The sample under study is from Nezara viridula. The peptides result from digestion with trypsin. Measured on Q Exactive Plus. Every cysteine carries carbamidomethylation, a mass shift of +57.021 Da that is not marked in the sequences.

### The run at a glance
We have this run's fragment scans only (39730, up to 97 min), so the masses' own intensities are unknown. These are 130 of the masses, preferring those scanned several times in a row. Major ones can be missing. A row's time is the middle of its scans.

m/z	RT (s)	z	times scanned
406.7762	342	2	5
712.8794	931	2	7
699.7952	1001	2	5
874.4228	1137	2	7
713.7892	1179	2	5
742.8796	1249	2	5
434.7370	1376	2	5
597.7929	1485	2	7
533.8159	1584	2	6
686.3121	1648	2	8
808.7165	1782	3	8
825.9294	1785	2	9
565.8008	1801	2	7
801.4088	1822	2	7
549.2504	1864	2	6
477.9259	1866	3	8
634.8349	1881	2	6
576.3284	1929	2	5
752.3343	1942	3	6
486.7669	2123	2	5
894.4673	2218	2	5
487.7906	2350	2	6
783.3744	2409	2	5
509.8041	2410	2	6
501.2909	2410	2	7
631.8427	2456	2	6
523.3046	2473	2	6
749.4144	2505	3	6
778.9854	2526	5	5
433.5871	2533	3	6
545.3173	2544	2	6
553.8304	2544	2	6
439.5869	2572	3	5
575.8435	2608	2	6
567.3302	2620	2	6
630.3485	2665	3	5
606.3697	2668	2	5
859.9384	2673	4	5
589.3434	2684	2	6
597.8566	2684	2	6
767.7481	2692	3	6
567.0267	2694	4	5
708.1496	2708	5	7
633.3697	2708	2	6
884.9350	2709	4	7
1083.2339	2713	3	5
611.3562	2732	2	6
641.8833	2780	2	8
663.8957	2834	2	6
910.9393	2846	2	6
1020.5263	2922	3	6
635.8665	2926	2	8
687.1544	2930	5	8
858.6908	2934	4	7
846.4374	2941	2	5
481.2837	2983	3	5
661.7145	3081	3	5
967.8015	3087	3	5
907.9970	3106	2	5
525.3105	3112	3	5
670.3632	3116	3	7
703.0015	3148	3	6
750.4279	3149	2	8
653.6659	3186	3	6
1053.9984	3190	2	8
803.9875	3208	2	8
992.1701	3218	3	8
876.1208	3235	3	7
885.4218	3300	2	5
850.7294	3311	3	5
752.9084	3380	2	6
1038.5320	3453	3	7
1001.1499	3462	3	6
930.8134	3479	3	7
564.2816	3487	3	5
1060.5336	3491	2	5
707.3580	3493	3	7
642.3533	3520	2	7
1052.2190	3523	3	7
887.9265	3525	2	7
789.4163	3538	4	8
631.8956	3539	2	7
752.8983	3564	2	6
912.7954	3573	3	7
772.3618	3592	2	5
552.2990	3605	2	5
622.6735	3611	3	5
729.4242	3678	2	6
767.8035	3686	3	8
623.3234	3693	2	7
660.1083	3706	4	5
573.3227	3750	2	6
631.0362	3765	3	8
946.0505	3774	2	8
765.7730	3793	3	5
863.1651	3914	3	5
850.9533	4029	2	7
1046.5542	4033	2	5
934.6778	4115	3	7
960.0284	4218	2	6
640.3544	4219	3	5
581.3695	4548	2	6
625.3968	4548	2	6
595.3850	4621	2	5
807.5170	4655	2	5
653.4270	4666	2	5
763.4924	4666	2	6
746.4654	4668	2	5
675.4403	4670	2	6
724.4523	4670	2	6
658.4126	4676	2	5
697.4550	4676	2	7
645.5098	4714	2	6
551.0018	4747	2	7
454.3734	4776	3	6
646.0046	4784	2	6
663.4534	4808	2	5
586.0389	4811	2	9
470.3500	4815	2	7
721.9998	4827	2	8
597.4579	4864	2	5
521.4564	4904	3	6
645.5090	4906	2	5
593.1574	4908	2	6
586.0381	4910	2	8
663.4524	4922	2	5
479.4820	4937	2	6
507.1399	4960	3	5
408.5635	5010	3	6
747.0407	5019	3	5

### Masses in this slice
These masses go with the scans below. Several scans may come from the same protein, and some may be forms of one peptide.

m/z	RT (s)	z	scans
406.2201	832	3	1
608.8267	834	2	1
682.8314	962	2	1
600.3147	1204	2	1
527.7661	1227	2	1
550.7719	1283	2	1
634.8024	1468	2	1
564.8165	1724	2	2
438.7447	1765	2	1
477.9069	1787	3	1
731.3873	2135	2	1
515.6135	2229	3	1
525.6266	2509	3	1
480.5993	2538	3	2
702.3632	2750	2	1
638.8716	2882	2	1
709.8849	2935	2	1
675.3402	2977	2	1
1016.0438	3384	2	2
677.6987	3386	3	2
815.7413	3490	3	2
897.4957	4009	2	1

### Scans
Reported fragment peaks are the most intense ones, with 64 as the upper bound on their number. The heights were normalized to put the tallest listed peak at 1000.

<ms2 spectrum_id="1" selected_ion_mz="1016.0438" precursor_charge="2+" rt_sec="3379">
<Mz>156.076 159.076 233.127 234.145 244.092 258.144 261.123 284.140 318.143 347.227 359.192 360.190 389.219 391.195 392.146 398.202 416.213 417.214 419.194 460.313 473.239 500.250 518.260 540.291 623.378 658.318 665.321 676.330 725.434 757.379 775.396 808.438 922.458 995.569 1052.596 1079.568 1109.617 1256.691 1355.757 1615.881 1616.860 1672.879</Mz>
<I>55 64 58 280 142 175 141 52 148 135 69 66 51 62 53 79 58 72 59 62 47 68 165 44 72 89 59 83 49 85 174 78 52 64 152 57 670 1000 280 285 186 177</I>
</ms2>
Assignment: TGVTGPYVFGGGLTTYLLSK
Confidence: 99%
Peak labels: 1256.691: y12, 1109.617: y11, 1615.881: y15, 234.145: y2, 1355.757: y13, 1672.879: y16, 258.144: b3, 775.396: b8, 1052.596: y10, 318.143: GPY internal, 261.123: PY internal, 347.227: y3, 658.318: b7-H2O, 757.379: b8-H2O, 676.330: b7, 398.202: b5-H2O, 808.438: y15(2+), 623.378: y5, 417.214: GPYV internal, 359.192: b4, 360.190: PYV internal, 159.076: b2, 995.569: y9, 460.313: y4, 419.194: TGPY internal, 416.213: b5, 233.127: PY-CO internal, 922.458: b9

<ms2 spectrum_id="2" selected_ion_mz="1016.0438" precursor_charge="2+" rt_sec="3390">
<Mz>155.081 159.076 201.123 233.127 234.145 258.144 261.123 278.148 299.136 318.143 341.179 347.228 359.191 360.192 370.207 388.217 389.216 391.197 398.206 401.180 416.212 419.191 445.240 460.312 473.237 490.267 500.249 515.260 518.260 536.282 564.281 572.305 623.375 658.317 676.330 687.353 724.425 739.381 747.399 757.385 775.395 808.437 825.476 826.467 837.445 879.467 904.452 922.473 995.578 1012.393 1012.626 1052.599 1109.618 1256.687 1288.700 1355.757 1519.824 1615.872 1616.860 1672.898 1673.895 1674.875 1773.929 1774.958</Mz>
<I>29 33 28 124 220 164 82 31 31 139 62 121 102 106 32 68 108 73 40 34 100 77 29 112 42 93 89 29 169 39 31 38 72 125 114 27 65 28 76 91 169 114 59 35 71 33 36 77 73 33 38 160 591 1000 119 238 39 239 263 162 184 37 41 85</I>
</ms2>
Same precursor as scan 1 and at about the same time. The peaks in common include that scan's y9, y10, y11, y12, y13, y15, y15(2+) and y16.
Assignment: TGVTGPYVFGGGLTTYLLSK
Confidence: 99%
Peak labels: 1256.687: y12, 1109.618: y11, 1615.872: y15, 1355.757: y13, 234.145: y2, 1673.895: y16 13C, 775.395: b8, 258.144: b3, 1672.898: y16, 1052.599: y10, 318.143: GPY internal, 658.317: b7-H2O, 233.127: PY-CO internal, 347.228: y3, 676.330: b7, 808.437: y15(2+), 460.312: y4, 360.192: PYV internal, 359.191: b4, 416.212: b5, 757.385: b8-H2O, 261.123: PY internal, 419.191: TGPY internal, 922.473: b9, 747.399: a8, 995.578: y9, 623.375: y5, 388.217: a5, 724.425: y6, 341.179: b4-H2O, 825.476: y7, 1773.929: y17, 398.206: b5-H2O, 904.452: b9-H2O, 159.076: b2, 564.281: PYVFG internal, 155.081: GP internal, 201.123: VT internal

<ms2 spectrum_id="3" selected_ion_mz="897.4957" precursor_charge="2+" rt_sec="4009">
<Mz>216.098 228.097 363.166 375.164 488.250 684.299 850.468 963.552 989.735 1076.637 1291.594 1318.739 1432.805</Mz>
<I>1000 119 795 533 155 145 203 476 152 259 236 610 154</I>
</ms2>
Assignment: TNFINQLLELNSFLK
Confidence: 90%
Peak labels: 216.098: b2, 363.166: b3, 1318.739: y11, 963.552: y8, 1076.637: y9, 850.468: y7

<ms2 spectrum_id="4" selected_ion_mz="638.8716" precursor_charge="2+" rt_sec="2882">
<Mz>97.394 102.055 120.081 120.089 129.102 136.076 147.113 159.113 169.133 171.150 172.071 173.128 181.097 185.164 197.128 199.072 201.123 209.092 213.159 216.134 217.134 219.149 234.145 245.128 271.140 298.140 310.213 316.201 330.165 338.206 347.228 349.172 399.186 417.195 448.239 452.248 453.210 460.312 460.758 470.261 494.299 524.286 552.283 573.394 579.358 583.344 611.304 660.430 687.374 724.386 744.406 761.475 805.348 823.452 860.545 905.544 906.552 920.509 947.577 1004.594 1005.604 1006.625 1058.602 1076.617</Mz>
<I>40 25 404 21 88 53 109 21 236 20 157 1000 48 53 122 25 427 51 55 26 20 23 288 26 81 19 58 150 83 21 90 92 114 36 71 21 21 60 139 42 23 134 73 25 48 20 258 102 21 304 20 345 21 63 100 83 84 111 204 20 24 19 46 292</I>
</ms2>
Assignment: SIESVTSLLLSK
Confidence: 99%
Peak labels: 173.128: a2, 201.123: b2, 761.475: y7, 1076.617: y10, 234.145: y2, 947.577: y9, 399.186: b4-H2O, 147.113: y1, 660.430: y6, 860.545: y8, 347.228: y3, 129.102: y1-H2O, 330.165: b3, 460.312: y4, 1058.602: y10-H2O, 417.195: b4, 216.134: y2-H2O, 102.055: E immonium, 573.394: y5

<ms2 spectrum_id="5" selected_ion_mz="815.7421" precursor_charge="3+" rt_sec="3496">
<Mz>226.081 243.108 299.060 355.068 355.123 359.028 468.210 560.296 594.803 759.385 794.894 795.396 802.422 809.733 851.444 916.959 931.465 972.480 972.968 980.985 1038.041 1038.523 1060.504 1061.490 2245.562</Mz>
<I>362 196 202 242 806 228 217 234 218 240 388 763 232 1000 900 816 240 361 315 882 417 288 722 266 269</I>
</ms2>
Assignment: QNELQMLADTIKEEELAQWR
Confidence: 99%
Peak labels: 809.733: p-H2O(3+), 851.444: y14(2+), 980.985: y16(2+), 916.959: y15(2+), 355.123: b3-NH3, 1060.504: y8, 794.894: y13(2+), 226.081: b2-NH3, 972.480: y16-NH3(2+), 931.465: y7, 759.385: y12(2+), 560.296: y4, 802.422: y6, 594.803: y9(2+), 468.210: b4-NH3, 243.108: b2

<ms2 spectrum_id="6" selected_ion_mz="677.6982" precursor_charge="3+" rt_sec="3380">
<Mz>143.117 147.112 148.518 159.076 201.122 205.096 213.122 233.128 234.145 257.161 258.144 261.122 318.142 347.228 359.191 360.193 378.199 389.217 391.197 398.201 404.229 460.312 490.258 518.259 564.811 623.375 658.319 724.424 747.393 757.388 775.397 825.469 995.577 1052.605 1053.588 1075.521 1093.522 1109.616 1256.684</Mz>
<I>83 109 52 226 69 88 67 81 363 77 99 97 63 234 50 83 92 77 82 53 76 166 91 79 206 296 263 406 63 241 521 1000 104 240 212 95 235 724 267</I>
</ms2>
Same neutral mass as scan 1, at another charge and at about the same time. Recurring here: scan 1's y2, y3, y4, y5, y9, y10, y11 and y12.
Assignment: TGVTGPYVFGGGLTTYLLSK
Confidence: 99%
Peak labels: 825.469: y7, 1109.616: y11, 775.397: b8, 724.424: y6, 234.145: y2, 623.375: y5, 1256.684: y12, 658.319: b7-H2O, 757.388: b8-H2O, 1052.605: y10, 1093.522: b12, 347.228: y3, 159.076: b2, 460.312: y4, 147.112: y1, 995.577: y9, 258.144: b3, 261.122: PY internal, 1075.521: b12-H2O, 378.199: TYL internal, 205.096: FG internal, 360.193: PYV internal, 233.128: PY-CO internal, 404.229: y7-H2O(2+), 201.122: VT internal, 318.142: GPY internal, 398.201: b5-H2O, 359.191: b4

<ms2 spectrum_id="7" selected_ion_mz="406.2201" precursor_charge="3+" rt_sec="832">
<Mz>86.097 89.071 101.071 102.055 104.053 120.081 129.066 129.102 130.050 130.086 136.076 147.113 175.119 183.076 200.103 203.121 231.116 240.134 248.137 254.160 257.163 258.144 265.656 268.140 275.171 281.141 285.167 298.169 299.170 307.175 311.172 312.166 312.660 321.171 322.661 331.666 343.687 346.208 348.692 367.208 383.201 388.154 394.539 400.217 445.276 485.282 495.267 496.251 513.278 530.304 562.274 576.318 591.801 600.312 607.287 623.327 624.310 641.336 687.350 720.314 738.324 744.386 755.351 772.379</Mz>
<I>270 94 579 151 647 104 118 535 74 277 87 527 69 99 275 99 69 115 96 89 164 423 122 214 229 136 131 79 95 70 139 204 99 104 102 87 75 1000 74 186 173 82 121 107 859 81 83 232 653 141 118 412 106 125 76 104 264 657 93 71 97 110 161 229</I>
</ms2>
Assignment: QRVEQMVAQK
Confidence: 99%
Peak labels: 346.208: y3, 445.276: y4, 641.336: b5, 513.278: b4, 104.053: M immonium, 101.071: a1, 129.102: y1-H2O, 147.113: y1, 258.144: y2-NH3, 576.318: y5, 130.086: y1-NH3, 200.103: AQ internal, 624.310: b5-NH3, 496.251: b4-NH3, 275.171: y2, 772.379: b6, 268.140: b2-NH3, 312.166: b5-H2O(2+), 367.208: b3-NH3, 257.163: y2-H2O, 755.351: b6-NH3, 102.055: E immonium, 285.167: b2, 744.386: a6, 400.217: p-H2O(3+), 623.327: b5-H2O, 321.171: b5(2+), 312.660: b5-NH3(2+), 203.121: MV-CO internal, 248.137: b4-H2O(2+), 299.170: VAQ internal, 687.350: y6-NH3, 495.267: b4-H2O, 485.282: a4, 231.116: MV internal

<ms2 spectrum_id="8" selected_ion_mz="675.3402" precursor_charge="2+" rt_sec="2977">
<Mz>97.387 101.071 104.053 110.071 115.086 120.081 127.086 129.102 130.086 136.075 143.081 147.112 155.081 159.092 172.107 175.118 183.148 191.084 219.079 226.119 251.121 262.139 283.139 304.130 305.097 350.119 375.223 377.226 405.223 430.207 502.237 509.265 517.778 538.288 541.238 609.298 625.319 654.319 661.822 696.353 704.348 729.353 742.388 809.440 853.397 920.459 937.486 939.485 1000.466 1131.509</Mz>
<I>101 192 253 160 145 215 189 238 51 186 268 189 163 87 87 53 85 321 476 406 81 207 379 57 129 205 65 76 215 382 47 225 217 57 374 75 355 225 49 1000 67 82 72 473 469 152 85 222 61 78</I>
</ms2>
Assignment: (-17.03)-QFGPQIASYLDK
Confidence: 99%
Peak labels: 696.353: y6, 809.440: y7, 226.119: PQ internal, 430.207: FGPQ internal, 283.139: GPQ internal, 541.238: b5, 625.319: y5, 129.102: y1-H2O, 509.265: y9-NH3(2+), 654.319: b6, 517.778: y9(2+), 405.223: y7(2+), 120.081: F immonium, 262.139: y2, 101.071: Q immonium, 127.086: GP-CO internal, 147.112: y1, 136.075: Y immonium, 155.081: GP internal, 920.459: y8-NH3, 937.486: y8, 375.223: y3, 538.288: y4, 130.086: y1-NH3

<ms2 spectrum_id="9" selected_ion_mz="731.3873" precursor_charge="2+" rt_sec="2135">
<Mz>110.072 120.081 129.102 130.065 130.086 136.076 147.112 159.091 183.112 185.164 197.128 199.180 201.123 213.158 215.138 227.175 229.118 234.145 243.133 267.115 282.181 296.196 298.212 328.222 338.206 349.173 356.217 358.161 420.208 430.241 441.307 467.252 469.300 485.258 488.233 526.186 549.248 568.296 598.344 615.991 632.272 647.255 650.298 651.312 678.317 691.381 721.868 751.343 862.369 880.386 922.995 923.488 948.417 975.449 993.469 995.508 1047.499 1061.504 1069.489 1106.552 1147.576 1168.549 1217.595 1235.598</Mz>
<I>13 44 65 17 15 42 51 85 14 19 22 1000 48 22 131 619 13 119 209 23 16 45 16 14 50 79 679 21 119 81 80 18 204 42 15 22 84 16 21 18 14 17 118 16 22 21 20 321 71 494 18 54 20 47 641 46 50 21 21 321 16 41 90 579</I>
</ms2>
Assignment: IIEILETTEADSK
Confidence: 99%
Peak labels: 199.180: a2, 356.217: b3, 993.469: y9, 227.175: b2, 1235.598: y11, 880.386: y8, 751.343: y7, 1106.552: y10, 243.133: IE internal, 469.300: b4, 215.138: IE-CO internal, 234.145: y2, 420.208: y4, 650.298: y6, 1217.595: y11-H2O, 549.248: y5, 441.307: a4, 349.173: y3, 862.369: y8-H2O, 129.102: y1-H2O, 147.112: y1, 338.206: b3-H2O, 485.258: EILE internal, 488.233: y9-H2O(2+), 130.086: y1-NH3, 328.222: a3

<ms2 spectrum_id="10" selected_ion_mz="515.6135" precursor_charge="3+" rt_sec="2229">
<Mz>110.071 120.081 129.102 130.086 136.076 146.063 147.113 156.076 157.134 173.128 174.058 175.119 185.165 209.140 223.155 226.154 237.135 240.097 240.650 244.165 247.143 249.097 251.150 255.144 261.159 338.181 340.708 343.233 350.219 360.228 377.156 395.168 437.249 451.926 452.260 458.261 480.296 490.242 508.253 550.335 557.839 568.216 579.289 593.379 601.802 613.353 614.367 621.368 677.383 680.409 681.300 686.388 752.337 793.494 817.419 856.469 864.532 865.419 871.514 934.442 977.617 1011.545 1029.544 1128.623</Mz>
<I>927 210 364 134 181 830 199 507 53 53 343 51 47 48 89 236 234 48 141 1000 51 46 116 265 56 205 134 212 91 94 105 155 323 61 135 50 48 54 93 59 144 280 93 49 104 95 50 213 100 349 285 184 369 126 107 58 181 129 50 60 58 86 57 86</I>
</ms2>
Assignment: (+42.01)-MEQHIAISIHVPK
Confidence: 99%
Peak labels: 244.165: y2, 110.071: H immonium, 146.063: a1, 752.337: b6, 129.102: y1-H2O, 680.409: y6, 174.058: b1, 437.249: SIHV internal, 681.300: b5, 568.216: b4, 226.154: y2-H2O, 237.135: HV internal, 343.233: y3, 338.181: SIH internal, 147.113: y1, 686.388: y12(2+), 864.532: y8, 395.168: EQH internal, 557.839: y10(2+), 240.650: y4(2+), 340.708: y6(2+), 130.086: y1-NH3, 865.419: b7, 793.494: y7, 251.150: HI internal, 377.156: EQH-H2O internal, 601.802: b10(2+), 677.383: y12-H2O(2+), 613.353: y11-NH3(2+), 508.253: EQHI internal, 350.219: IHV internal, 223.155: HI-CO internal, 934.442: b8-H2O, 977.617: y9, 593.379: y5, 480.296: y4, 209.140: HV-CO internal

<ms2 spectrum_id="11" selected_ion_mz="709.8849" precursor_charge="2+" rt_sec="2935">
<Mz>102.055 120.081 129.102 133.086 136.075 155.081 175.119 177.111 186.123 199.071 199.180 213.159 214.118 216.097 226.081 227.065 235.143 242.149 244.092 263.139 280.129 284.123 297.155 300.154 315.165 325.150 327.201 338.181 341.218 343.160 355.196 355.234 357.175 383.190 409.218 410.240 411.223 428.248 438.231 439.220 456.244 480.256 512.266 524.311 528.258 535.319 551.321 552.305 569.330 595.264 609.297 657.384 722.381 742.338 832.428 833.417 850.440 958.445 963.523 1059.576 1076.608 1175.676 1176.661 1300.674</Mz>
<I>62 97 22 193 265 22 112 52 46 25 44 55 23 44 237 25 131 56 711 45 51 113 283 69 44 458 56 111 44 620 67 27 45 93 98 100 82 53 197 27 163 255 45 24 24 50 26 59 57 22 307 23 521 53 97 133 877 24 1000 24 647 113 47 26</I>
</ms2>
Assignment: ENVLLQLEAAYR
Confidence: 99%
Peak labels: 963.523: y8, 850.440: y7, 244.092: b2, 1076.608: y9, 343.160: b3, 722.381: y6, 325.150: b3-H2O, 609.297: y5, 136.075: Y immonium, 480.256: y4, 226.081: b2-H2O, 438.231: b4-H2O, 456.244: b4, 833.417: y7-NH3, 1175.676: y10, 175.119: y1, 338.181: y2, 409.218: y3, 832.428: y7-H2O, 102.055: a1, 552.305: b5-NH3, 569.330: b5, 242.149: LQ internal, 327.201: NVL internal, 213.159: VL internal, 428.248: a4, 186.123: NV-CO internal, 315.165: a3, 216.097: a2, 355.234: LLQ internal, 439.220: b4-NH3, 551.321: b5-H2O, 227.065: b2-NH3, 1059.576: y9-NH3, 214.118: NV internal

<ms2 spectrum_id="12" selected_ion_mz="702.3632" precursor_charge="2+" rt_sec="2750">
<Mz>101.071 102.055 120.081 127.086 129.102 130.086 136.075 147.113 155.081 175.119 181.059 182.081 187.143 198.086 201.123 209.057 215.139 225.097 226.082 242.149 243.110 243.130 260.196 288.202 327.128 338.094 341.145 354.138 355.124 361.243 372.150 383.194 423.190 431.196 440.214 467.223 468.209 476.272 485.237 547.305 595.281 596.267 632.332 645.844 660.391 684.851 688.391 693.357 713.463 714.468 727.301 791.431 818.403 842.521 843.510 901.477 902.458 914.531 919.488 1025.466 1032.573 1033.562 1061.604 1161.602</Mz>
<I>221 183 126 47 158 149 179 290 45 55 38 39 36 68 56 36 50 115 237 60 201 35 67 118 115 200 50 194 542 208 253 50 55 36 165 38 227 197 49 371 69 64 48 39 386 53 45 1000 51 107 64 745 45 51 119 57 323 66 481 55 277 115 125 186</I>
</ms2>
Assignment: QNELQMLADTIK
Confidence: 99%
Peak labels: 693.357: p-H2O(2+), 791.431: y7, 355.124: b3-NH3, 919.488: y8, 660.391: y6, 547.305: y5, 902.458: y8-NH3, 147.113: y1, 1032.573: y9, 372.150: b3, 226.082: b2-NH3, 468.209: b4-NH3, 101.071: a1, 361.243: y3, 243.110: b2, 476.272: y4, 354.138: b3-H2O, 1161.602: y10, 102.055: E immonium, 129.102: y1-H2O, 130.086: y1-NH3, 225.097: b2-H2O, 595.281: b5-H2O, 260.196: y2, 727.301: b6-NH3, 596.267: b5-NH3, 242.149: LQ internal, 901.477: y8-H2O, 1025.466: b9-H2O, 215.139: TI internal, 485.237: b4, 467.223: b4-H2O, 187.143: TI-CO internal, 431.196: MLAD internal

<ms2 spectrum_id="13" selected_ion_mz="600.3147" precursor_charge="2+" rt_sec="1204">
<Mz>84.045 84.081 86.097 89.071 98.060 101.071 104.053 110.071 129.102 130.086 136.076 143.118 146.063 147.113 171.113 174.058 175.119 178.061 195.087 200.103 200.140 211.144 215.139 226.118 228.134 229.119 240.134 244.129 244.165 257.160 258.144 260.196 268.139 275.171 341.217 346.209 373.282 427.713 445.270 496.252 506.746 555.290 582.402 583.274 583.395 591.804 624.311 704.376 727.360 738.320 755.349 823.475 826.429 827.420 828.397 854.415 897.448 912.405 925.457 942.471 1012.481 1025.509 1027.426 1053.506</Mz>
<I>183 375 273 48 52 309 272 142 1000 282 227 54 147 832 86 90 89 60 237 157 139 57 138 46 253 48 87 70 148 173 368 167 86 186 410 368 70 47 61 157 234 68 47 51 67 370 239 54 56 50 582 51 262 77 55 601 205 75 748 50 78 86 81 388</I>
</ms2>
Compared with scan 7, this peptide measures about 17.02 Da lighter. Recurring here: that scan's y1, y2 and y3. Moved by the same mass: that scan's b2 to 268.139, b4 to 496.252, b5 to 624.311, b6 to 755.349.
Assignment: (-17.03)-QRVEQMVAQK
Confidence: 99%
Peak labels: 129.102: y1-H2O, 147.113: y1, 925.457: b8, 854.415: b7, 755.349: b6, 1053.506: b9, 84.081: K-NH3 immonium, 591.804: p-NH3(2+), 258.144: y2-NH3, 346.209: y3, 101.071: Q immonium, 130.086: y1-NH3, 104.053: M immonium, 826.429: a7, 624.311: b5, 275.171: y2, 84.045: a1, 257.160: y2-H2O, 496.252: b4, 200.103: AQ internal, 268.139: b2, 171.113: VA internal, 727.360: a6, 704.376: y6, 143.118: VA-CO internal, 738.320: b6-NH3, 229.119: VE internal, 427.713: b7(2+)

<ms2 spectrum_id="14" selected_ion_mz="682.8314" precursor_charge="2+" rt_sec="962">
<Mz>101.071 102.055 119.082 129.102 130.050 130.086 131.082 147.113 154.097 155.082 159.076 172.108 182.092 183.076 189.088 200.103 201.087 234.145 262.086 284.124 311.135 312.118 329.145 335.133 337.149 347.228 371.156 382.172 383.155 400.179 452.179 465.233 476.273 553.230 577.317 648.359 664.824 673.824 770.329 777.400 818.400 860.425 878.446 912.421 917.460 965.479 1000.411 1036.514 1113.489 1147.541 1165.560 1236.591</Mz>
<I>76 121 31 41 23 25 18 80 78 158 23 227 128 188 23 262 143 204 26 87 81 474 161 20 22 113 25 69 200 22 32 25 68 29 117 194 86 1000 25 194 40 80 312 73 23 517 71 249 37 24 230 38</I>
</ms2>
Assignment: QAEASTEATELSK
Confidence: 99%
Peak labels: 673.824: p-H2O(2+), 965.479: y9, 312.118: b3-NH3, 878.446: y8, 200.103: b2, 1036.514: y10, 1165.560: y11, 172.108: a2, 234.145: y2, 383.155: b4-NH3, 648.359: y6, 777.400: y7, 183.076: b2-NH3, 329.145: b3, 201.087: AE internal, 182.092: b2-H2O, 102.055: E immonium, 577.317: y5, 347.228: y3, 311.135: b3-H2O, 147.113: y1, 860.425: y8-H2O, 101.071: a1, 1000.411: b10-H2O, 382.172: b4-H2O, 476.273: y4, 129.102: y1-H2O, 1236.591: y12, 770.329: b8-H2O, 130.086: y1-NH3, 1147.541: y11-H2O, 159.076: AS internal, 189.088: ST internal, 400.179: b4, 131.082: AS-CO internal

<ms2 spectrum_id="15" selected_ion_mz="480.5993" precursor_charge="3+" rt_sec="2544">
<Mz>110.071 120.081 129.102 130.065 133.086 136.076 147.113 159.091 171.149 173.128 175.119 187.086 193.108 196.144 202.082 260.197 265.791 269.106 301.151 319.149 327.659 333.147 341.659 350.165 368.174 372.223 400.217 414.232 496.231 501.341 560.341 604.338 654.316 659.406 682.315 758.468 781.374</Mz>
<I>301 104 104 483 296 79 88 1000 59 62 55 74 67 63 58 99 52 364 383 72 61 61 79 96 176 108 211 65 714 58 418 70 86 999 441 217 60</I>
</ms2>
Assignment: HMVQWVVSNVLK
Confidence: 99%
Peak labels: 159.091: W immonium, 659.406: y6, 496.231: b4, 682.315: b5, 560.341: y5, 301.151: VSN internal, 269.106: b2, 110.071: H immonium, 758.468: y7, 400.217: VVSN internal, 368.174: b3, 129.102: y1-H2O, 260.197: y2, 350.165: b3-H2O, 147.113: y1, 654.316: a5, 341.659: b5(2+), 414.232: SNVL internal, 333.147: b5-NH3(2+), 781.374: b6, 202.082: SN internal

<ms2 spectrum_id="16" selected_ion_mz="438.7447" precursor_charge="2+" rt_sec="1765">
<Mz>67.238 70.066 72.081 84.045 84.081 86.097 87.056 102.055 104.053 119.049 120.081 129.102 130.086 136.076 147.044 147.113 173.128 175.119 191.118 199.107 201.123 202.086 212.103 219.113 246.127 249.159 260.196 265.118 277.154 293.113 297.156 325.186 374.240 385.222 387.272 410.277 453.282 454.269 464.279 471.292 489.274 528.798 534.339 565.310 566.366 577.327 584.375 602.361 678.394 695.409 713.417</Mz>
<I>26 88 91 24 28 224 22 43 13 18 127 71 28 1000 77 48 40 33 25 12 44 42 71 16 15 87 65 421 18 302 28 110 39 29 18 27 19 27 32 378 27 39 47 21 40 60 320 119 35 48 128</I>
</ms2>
Assignment: YELPNLK
Confidence: 99%
Peak labels: 136.076: Y immonium, 265.118: a2, 471.292: y4, 584.375: y5, 293.113: b2, 86.097: L/I immonium, 713.417: y6, 325.186: LPN internal, 70.066: P immonium, 129.102: y1-H2O, 212.103: PN internal, 260.196: y2, 695.409: y6-H2O, 147.113: y1, 102.055: E immonium, 374.240: y3, 84.081: K-NH3 immonium, 130.086: y1-NH3, 454.269: y4-NH3, 84.045: E-H2O immonium, 87.056: N immonium, 453.282: y4-H2O

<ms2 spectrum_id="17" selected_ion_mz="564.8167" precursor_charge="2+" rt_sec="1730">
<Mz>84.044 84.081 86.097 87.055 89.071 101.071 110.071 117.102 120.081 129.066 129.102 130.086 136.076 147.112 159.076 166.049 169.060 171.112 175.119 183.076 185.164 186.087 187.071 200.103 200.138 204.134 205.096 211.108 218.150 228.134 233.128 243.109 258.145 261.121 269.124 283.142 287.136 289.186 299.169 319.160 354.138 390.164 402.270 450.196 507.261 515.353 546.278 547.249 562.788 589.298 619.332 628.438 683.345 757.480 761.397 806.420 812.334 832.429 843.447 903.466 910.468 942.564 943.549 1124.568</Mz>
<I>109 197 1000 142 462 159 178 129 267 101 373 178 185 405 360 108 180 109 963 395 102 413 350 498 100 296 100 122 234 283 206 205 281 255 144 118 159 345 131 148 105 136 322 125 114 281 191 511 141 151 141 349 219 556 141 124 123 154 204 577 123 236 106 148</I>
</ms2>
Assignment: ADGQELLLAAK
Confidence: 99%
Peak labels: 86.097: L/I immonium, 757.480: y7, 147.112: y1, 129.102: y1-H2O, 159.076: a2, 187.071: b2, 628.438: y6, 289.186: y3, 402.270: y4, 515.353: y5, 942.564: y9, 218.150: y2, 84.081: K-NH3 immonium, 169.060: b2-H2O, 130.086: y1-NH3, 101.071: Q immonium, 84.044: E-H2O immonium, 354.138: b4-H2O, 200.138: y2-H2O

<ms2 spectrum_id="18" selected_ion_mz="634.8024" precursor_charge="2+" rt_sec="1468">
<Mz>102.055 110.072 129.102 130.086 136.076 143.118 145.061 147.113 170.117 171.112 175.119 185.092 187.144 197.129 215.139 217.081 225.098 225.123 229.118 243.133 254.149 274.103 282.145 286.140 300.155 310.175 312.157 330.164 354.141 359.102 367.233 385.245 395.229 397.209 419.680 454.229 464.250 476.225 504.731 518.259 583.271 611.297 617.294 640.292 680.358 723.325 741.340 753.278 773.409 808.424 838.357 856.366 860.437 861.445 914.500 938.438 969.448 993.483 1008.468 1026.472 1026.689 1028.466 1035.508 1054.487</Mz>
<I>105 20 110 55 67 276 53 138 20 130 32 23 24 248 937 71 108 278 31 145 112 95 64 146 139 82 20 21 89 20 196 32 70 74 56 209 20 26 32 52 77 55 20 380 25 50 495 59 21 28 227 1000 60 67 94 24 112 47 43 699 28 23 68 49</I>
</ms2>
Assignment: ELGLDTGEGSYK
Confidence: 99%
Peak labels: 856.366: y8, 215.139: a2, 1026.472: y10, 741.340: y7, 640.292: y6, 225.123: b2-H2O, 143.118: LG-CO internal, 838.357: y8-H2O, 454.229: y4, 286.140: GLD internal, 243.133: b2, 300.155: b3, 147.113: y1, 171.112: LG internal, 969.448: y9, 129.102: y1-H2O, 102.055: a1, 274.103: DTG internal, 310.175: y2, 583.271: y5, 397.209: y3, 217.081: DT internal, 395.229: b4-H2O, 136.076: Y immonium, 282.145: b3-H2O, 419.680: y8-H2O(2+), 130.086: y1-NH3, 611.297: b6-H2O, 145.061: GS internal, 723.325: y7-H2O, 1008.468: y10-H2O, 504.731: y10-H2O(2+), 229.118: LD internal, 476.225: y9-H2O(2+), 330.164: LDT internal, 312.157: LDT-H2O internal

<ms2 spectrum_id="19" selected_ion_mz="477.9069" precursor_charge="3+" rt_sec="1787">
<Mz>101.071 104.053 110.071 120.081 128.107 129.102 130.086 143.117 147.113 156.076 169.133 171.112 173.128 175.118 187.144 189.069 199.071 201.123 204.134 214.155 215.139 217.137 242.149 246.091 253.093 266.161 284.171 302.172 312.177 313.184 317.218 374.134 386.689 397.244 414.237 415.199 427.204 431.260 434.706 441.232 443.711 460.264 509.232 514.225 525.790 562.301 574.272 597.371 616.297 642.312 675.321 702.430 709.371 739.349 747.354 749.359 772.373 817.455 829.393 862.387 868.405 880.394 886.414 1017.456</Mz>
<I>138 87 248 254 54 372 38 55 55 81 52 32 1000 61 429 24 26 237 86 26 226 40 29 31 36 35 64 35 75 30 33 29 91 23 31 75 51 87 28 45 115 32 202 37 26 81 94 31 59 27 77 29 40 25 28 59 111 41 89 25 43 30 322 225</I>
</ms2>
Assignment: TVTLMGGPTFDRH
Confidence: 99%
Peak labels: 173.128: a2, 187.144: TL-CO internal, 886.414: y8, 120.081: F immonium, 110.071: H immonium, 201.123: b2, 215.139: TL internal, 1017.456: y9, 509.232: y9(2+), 443.711: y8(2+), 772.373: y6, 574.272: y4, 386.689: y6(2+), 829.393: y7, 104.053: M immonium, 156.076: y1, 675.321: y5, 415.199: y7(2+), 312.177: y2, 616.297: y11(2+), 427.204: y3, 868.405: y8-H2O, 302.172: b3, 246.091: MGG internal, 434.706: y8-H2O(2+), 189.069: MG internal, 397.244: b4-H2O

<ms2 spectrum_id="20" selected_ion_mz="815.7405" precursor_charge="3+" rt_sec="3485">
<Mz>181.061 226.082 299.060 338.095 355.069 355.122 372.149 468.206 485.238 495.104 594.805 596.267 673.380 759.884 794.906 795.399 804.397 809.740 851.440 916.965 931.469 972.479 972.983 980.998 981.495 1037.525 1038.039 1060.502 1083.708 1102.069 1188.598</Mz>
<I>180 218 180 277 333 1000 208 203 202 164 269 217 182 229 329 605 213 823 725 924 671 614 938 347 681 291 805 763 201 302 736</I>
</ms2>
Same precursor as scan 5 and at about the same time. The peaks in common include that scan's y7, y8, y9(2+), y13(2+), y14(2+), y15(2+) and y16(2+).
Assignment: QNELQMLADTIKEEELAQWR
Confidence: 99%
Peak labels: 355.122: b3-NH3, 972.983: y16-NH3(2+) 13C, 916.965: y15(2+), 809.740: p-H2O(3+), 1060.502: y8, 1188.598: y9, 851.440: y14(2+), 981.495: y16(2+) 13C, 931.469: y7, 972.479: y16-NH3(2+), 980.998: y16(2+), 794.906: y13(2+), 1102.069: y18(2+), 1037.525: y17(2+), 594.805: y9(2+), 226.082: b2-NH3, 596.267: b5-NH3, 372.149: b3, 468.206: b4-NH3, 485.238: b4, 673.380: y5

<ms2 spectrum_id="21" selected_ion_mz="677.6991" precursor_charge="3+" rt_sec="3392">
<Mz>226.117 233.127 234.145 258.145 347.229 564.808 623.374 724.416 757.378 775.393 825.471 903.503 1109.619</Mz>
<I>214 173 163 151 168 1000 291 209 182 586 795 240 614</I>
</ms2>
Same neutral mass as scan 1, at another charge and at about the same time. The peaks in common include scan 1's b3, b8, y2, y3, y5 and y11.
Assignment: TGVTGPYVFGGGLTTYLLSK
Confidence: 90%
Peak labels: 825.471: y7, 1109.619: y11, 775.393: b8, 623.374: y5, 724.416: y6, 757.378: b8-H2O, 347.229: y3, 234.145: y2, 258.145: b3

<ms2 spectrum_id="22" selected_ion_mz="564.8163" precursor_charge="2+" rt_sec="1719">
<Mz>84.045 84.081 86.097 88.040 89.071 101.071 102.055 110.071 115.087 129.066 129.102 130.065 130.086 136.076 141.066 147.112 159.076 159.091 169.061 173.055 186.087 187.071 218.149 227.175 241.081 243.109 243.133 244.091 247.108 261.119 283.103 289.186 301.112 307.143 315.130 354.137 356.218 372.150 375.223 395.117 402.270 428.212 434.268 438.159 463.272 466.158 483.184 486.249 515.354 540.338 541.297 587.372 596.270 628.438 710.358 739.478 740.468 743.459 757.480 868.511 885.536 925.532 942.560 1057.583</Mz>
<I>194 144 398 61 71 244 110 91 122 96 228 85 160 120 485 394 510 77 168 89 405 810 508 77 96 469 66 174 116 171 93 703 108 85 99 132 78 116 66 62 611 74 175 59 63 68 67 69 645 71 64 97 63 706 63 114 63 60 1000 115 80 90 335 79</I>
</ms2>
The same precursor as scan 17 and at about the same time. The peaks in common include scan 17's y1, y2, y3, y4, y5, y6, y7 and y9.
Assignment: ADGQELLLAAK
Confidence: 99%
Peak labels: 757.480: y7, 187.071: b2, 628.438: y6, 289.186: y3, 515.354: y5, 402.270: y4, 159.076: a2, 218.149: y2, 186.087: GQ internal, 86.097: L/I immonium, 147.112: y1, 942.560: y9, 101.071: Q immonium, 129.102: y1-H2O, 84.045: E-H2O immonium, 434.268: y8-H2O(2+), 244.091: b3, 169.061: b2-H2O, 130.086: y1-NH3, 84.081: K-NH3 immonium, 354.137: b4-H2O, 372.150: b4, 868.511: y8-NH3, 102.055: E immonium, 301.112: DGQ internal, 315.130: GQE internal, 925.532: y9-NH3, 173.055: DG internal, 885.536: y8, 1057.583: y10, 356.218: ELL internal, 227.175: LL internal, 428.212: GQEL internal, 483.184: b5-H2O, 243.133: EL internal, 596.270: b6-H2O, 463.272: y9-NH3(2+), 88.040: D immonium

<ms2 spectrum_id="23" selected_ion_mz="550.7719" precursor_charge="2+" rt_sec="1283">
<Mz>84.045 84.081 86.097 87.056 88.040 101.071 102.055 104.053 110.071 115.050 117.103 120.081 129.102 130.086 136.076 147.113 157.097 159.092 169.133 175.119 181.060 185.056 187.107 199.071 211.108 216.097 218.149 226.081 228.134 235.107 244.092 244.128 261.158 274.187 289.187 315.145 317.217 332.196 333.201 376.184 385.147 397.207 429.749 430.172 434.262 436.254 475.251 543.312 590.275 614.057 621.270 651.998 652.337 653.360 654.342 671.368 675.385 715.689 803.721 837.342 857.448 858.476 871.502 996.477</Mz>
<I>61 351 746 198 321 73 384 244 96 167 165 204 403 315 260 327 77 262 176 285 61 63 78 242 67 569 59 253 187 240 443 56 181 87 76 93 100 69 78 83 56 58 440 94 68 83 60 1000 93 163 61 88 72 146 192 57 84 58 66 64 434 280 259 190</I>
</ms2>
Assignment: NEWQPEAVK
Confidence: 99%
Peak labels: 543.312: y5, 216.097: a2, 244.092: b2, 857.448: y7, 129.102: y1-H2O, 102.055: E immonium, 84.081: K-NH3 immonium, 147.113: y1, 130.086: y1-NH3, 159.092: W immonium, 226.081: b2-H2O, 87.056: a1, 654.342: y6-NH3, 653.360: y6-H2O, 317.217: y3, 430.172: b3, 101.071: Q immonium, 837.342: b7-H2O, 84.045: E-H2O immonium, 397.207: PEAV internal, 671.368: y6

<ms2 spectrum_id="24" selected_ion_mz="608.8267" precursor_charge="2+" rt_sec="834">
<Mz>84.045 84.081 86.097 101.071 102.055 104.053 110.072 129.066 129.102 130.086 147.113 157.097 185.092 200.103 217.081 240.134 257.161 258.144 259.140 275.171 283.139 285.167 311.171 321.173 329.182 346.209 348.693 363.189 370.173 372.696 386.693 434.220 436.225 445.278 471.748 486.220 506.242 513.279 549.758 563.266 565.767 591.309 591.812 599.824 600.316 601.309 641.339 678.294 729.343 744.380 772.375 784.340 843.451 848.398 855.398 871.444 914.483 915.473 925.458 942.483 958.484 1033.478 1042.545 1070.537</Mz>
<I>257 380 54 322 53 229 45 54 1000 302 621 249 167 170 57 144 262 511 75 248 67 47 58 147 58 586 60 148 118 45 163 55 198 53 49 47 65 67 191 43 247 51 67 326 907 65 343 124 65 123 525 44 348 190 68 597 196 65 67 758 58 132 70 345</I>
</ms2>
Same neutral mass as scan 7, in a different charge state and at about the same time. Shared peaks include scan 7's b4, b5, b5(2+), b6, y1, y2, y3 and y4.
Assignment: QRVEQMVAQK
Confidence: 99%
Peak labels: 129.102: y1-H2O, 600.316: p-NH3(2+), 942.483: b8, 147.113: y1, 871.444: b7, 346.209: y3, 772.375: b6, 258.144: y2-NH3, 84.081: K-NH3 immonium, 843.451: a7, 1070.537: b9, 641.339: b5, 599.824: p-H2O(2+), 101.071: a1, 130.086: y1-NH3, 257.161: y2-H2O, 84.045: E-H2O immonium, 275.171: y2, 104.053: M immonium, 436.225: b7(2+), 914.483: y8-H2O, 200.103: AQ internal, 386.693: b6(2+), 321.173: b5(2+), 744.380: a6, 1042.545: a9, 925.458: b8-NH3, 513.279: b4, 915.473: y8-NH3, 329.182: y3-NH3, 102.055: E immonium, 445.278: y4, 471.748: b8(2+), 285.167: b2

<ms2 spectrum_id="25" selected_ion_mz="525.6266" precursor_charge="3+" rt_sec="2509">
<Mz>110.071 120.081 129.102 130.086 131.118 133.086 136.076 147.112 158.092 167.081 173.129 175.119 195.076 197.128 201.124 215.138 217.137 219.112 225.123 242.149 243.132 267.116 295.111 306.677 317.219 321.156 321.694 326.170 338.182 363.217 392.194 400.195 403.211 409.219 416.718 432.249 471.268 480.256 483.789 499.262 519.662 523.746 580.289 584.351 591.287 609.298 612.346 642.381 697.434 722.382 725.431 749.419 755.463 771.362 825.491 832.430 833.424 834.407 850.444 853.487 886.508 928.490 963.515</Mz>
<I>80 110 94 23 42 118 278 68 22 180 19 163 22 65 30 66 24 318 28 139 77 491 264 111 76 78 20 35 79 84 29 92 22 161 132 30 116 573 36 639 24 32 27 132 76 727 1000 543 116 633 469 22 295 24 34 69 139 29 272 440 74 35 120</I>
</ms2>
Compared with scan 11, this peptide measures about 156.10 Da heavier. Shared peaks include that scan's y1, y2, y3, y4, y5, y6 and y7. Shifted by that mass: that scan's b2 to 400.195 (b3 here), b3 to 499.262 (b4 here), b4 to 612.346 (b5 here), b5 to 725.431 (b6 here).
Assignment: RENVLLQLEAAYR
Confidence: 99%
Peak labels: 612.346: b5, 609.298: y5, 499.262: b4, 722.382: y6, 480.256: y4, 725.431: b6, 853.487: b7, 136.076: Y immonium, 850.444: y7, 175.119: y1, 409.219: y3, 242.149: LQ internal, 416.718: y7-H2O(2+), 584.351: a5, 471.268: a4, 697.434: a6, 306.677: b5(2+), 400.195: b3, 363.217: b6(2+), 338.182: y2, 321.156: y2-NH3, 243.132: LE internal, 591.287: y5-H2O, 832.430: y7-H2O, 215.138: LE-CO internal, 483.789: b8(2+), 825.491: a7, 392.194: y3-NH3, 225.123: LE-H2O internal, 158.092: y1-NH3

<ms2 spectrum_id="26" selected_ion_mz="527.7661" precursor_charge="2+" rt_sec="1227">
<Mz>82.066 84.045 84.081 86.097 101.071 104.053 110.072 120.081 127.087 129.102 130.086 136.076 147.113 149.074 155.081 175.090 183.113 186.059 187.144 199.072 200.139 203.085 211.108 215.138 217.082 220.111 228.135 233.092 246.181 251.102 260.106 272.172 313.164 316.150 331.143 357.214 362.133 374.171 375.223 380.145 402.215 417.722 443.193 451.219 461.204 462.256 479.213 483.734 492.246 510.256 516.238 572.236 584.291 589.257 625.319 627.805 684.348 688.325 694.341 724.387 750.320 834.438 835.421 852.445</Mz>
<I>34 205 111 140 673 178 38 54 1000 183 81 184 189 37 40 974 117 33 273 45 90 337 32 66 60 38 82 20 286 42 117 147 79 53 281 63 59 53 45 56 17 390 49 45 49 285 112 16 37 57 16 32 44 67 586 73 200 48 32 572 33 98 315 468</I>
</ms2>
Assignment: AMQVYSEVK
Confidence: 99%
Peak labels: 175.090: a2, 101.071: Q immonium, 625.319: y5, 724.387: y6, 852.445: y7, 417.722: y7-H2O(2+), 203.085: b2, 835.421: y7-NH3, 246.181: y2, 462.256: y4, 331.143: b3, 84.045: E-H2O immonium, 147.113: y1, 136.076: Y immonium, 129.102: y1-H2O, 104.053: M immonium, 260.106: MQ internal, 479.213: VYSE internal, 84.081: K-NH3 immonium, 834.438: y7-H2O, 200.139: QV-CO internal, 228.135: QV internal, 130.086: y1-NH3, 313.164: y5(2+), 357.214: y3-H2O, 217.082: SE internal, 362.133: YSE-H2O internal, 380.145: YSE internal, 316.150: SEV internal, 375.223: y3, 199.072: SE-H2O internal, 251.102: YS internal, 492.246: y8(2+), 233.092: YS-H2O internal, 483.734: y8-NH3(2+)

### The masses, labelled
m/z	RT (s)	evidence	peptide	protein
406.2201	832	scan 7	QRVEQMVAQK	ATP synthase subunit b (A0A9P0HHE3)
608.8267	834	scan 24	QRVEQMVAQK	ATP synthase subunit b (A0A9P0HHE3)
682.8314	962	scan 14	QAEASTEATELSK	CDK5RAP3-like protein (A0A9P0E794)
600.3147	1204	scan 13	(-17.03)-QRVEQMVAQK	ATP synthase subunit b (A0A9P0HHE3)
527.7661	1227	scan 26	AMQVYSEVK	ATP synthase subunit b (A0A9P0HHE3)
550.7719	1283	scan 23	NEWQPEAVK	CDK5RAP3-like protein (A0A9P0E794)
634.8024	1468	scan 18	ELGLDTGEGSYK	CDK5RAP3-like protein (A0A9P0E794)
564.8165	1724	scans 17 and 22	ADGQELLLAAK	ATP synthase subunit b (A0A9P0HHE3)
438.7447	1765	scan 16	YELPNLK	CDK5RAP3-like protein (A0A9P0E794)
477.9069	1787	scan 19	TVTLMGGPTFDRH	CDK5RAP3-like protein (A0A9P0E794)
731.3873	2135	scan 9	IIEILETTEADSK	CDK5RAP3-like protein (A0A9P0E794)
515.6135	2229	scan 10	(+42.01)-MEQHIAISIHVPK	CDK5RAP3-like protein (A0A9P0E794)
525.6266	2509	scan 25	RENVLLQLEAAYR	ATP synthase subunit b (A0A9P0HHE3)
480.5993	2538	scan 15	HMVQWVVSNVLK	ATP synthase subunit b (A0A9P0HHE3)
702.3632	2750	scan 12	QNELQMLADTIK	ATP synthase subunit b (A0A9P0HHE3)
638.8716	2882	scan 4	SIESVTSLLLSK	CDK5RAP3-like protein (A0A9P0E794)
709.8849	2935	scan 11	ENVLLQLEAAYR	ATP synthase subunit b (A0A9P0HHE3)
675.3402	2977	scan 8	(-17.03)-QFGPQIASYLDK	ATP synthase subunit b (A0A9P0HHE3)
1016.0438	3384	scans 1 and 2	TGVTGPYVFGGGLTTYLLSK	ATP synthase subunit b (A0A9P0HHE3)
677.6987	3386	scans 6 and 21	TGVTGPYVFGGGLTTYLLSK	ATP synthase subunit b (A0A9P0HHE3)
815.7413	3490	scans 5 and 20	QNELQMLADTIKEEELAQWR	ATP synthase subunit b (A0A9P0HHE3)
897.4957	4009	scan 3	TNFINQLLELNSFLK	CDK5RAP3-like protein (A0A9P0E794)

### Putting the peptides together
- Scans 1, 2, 5, 6, 7, 8, 11, 12, 13, 15, 17, 20, 21, 22, 24, 25 and 26: 10 peptides of ATP synthase subunit b (NEZAVI_LOCUS11352, A0A9P0HHE3). These scans cover residues 69-88, 113-124, 138-181, 184-192 and 202-223 of its 248 residues.
- Scans 3, 4, 9, 10, 14, 16, 18, 19 and 23: 9 peptides of CDK5RAP3-like protein (NEZAVI_LOCUS3026, A0A9P0E794). These scans cover residues 1-13, 26-34, 69-81, 122-128, 165-176, 347-361, 389-400, 443-455 and 483-495 of its 495 residues.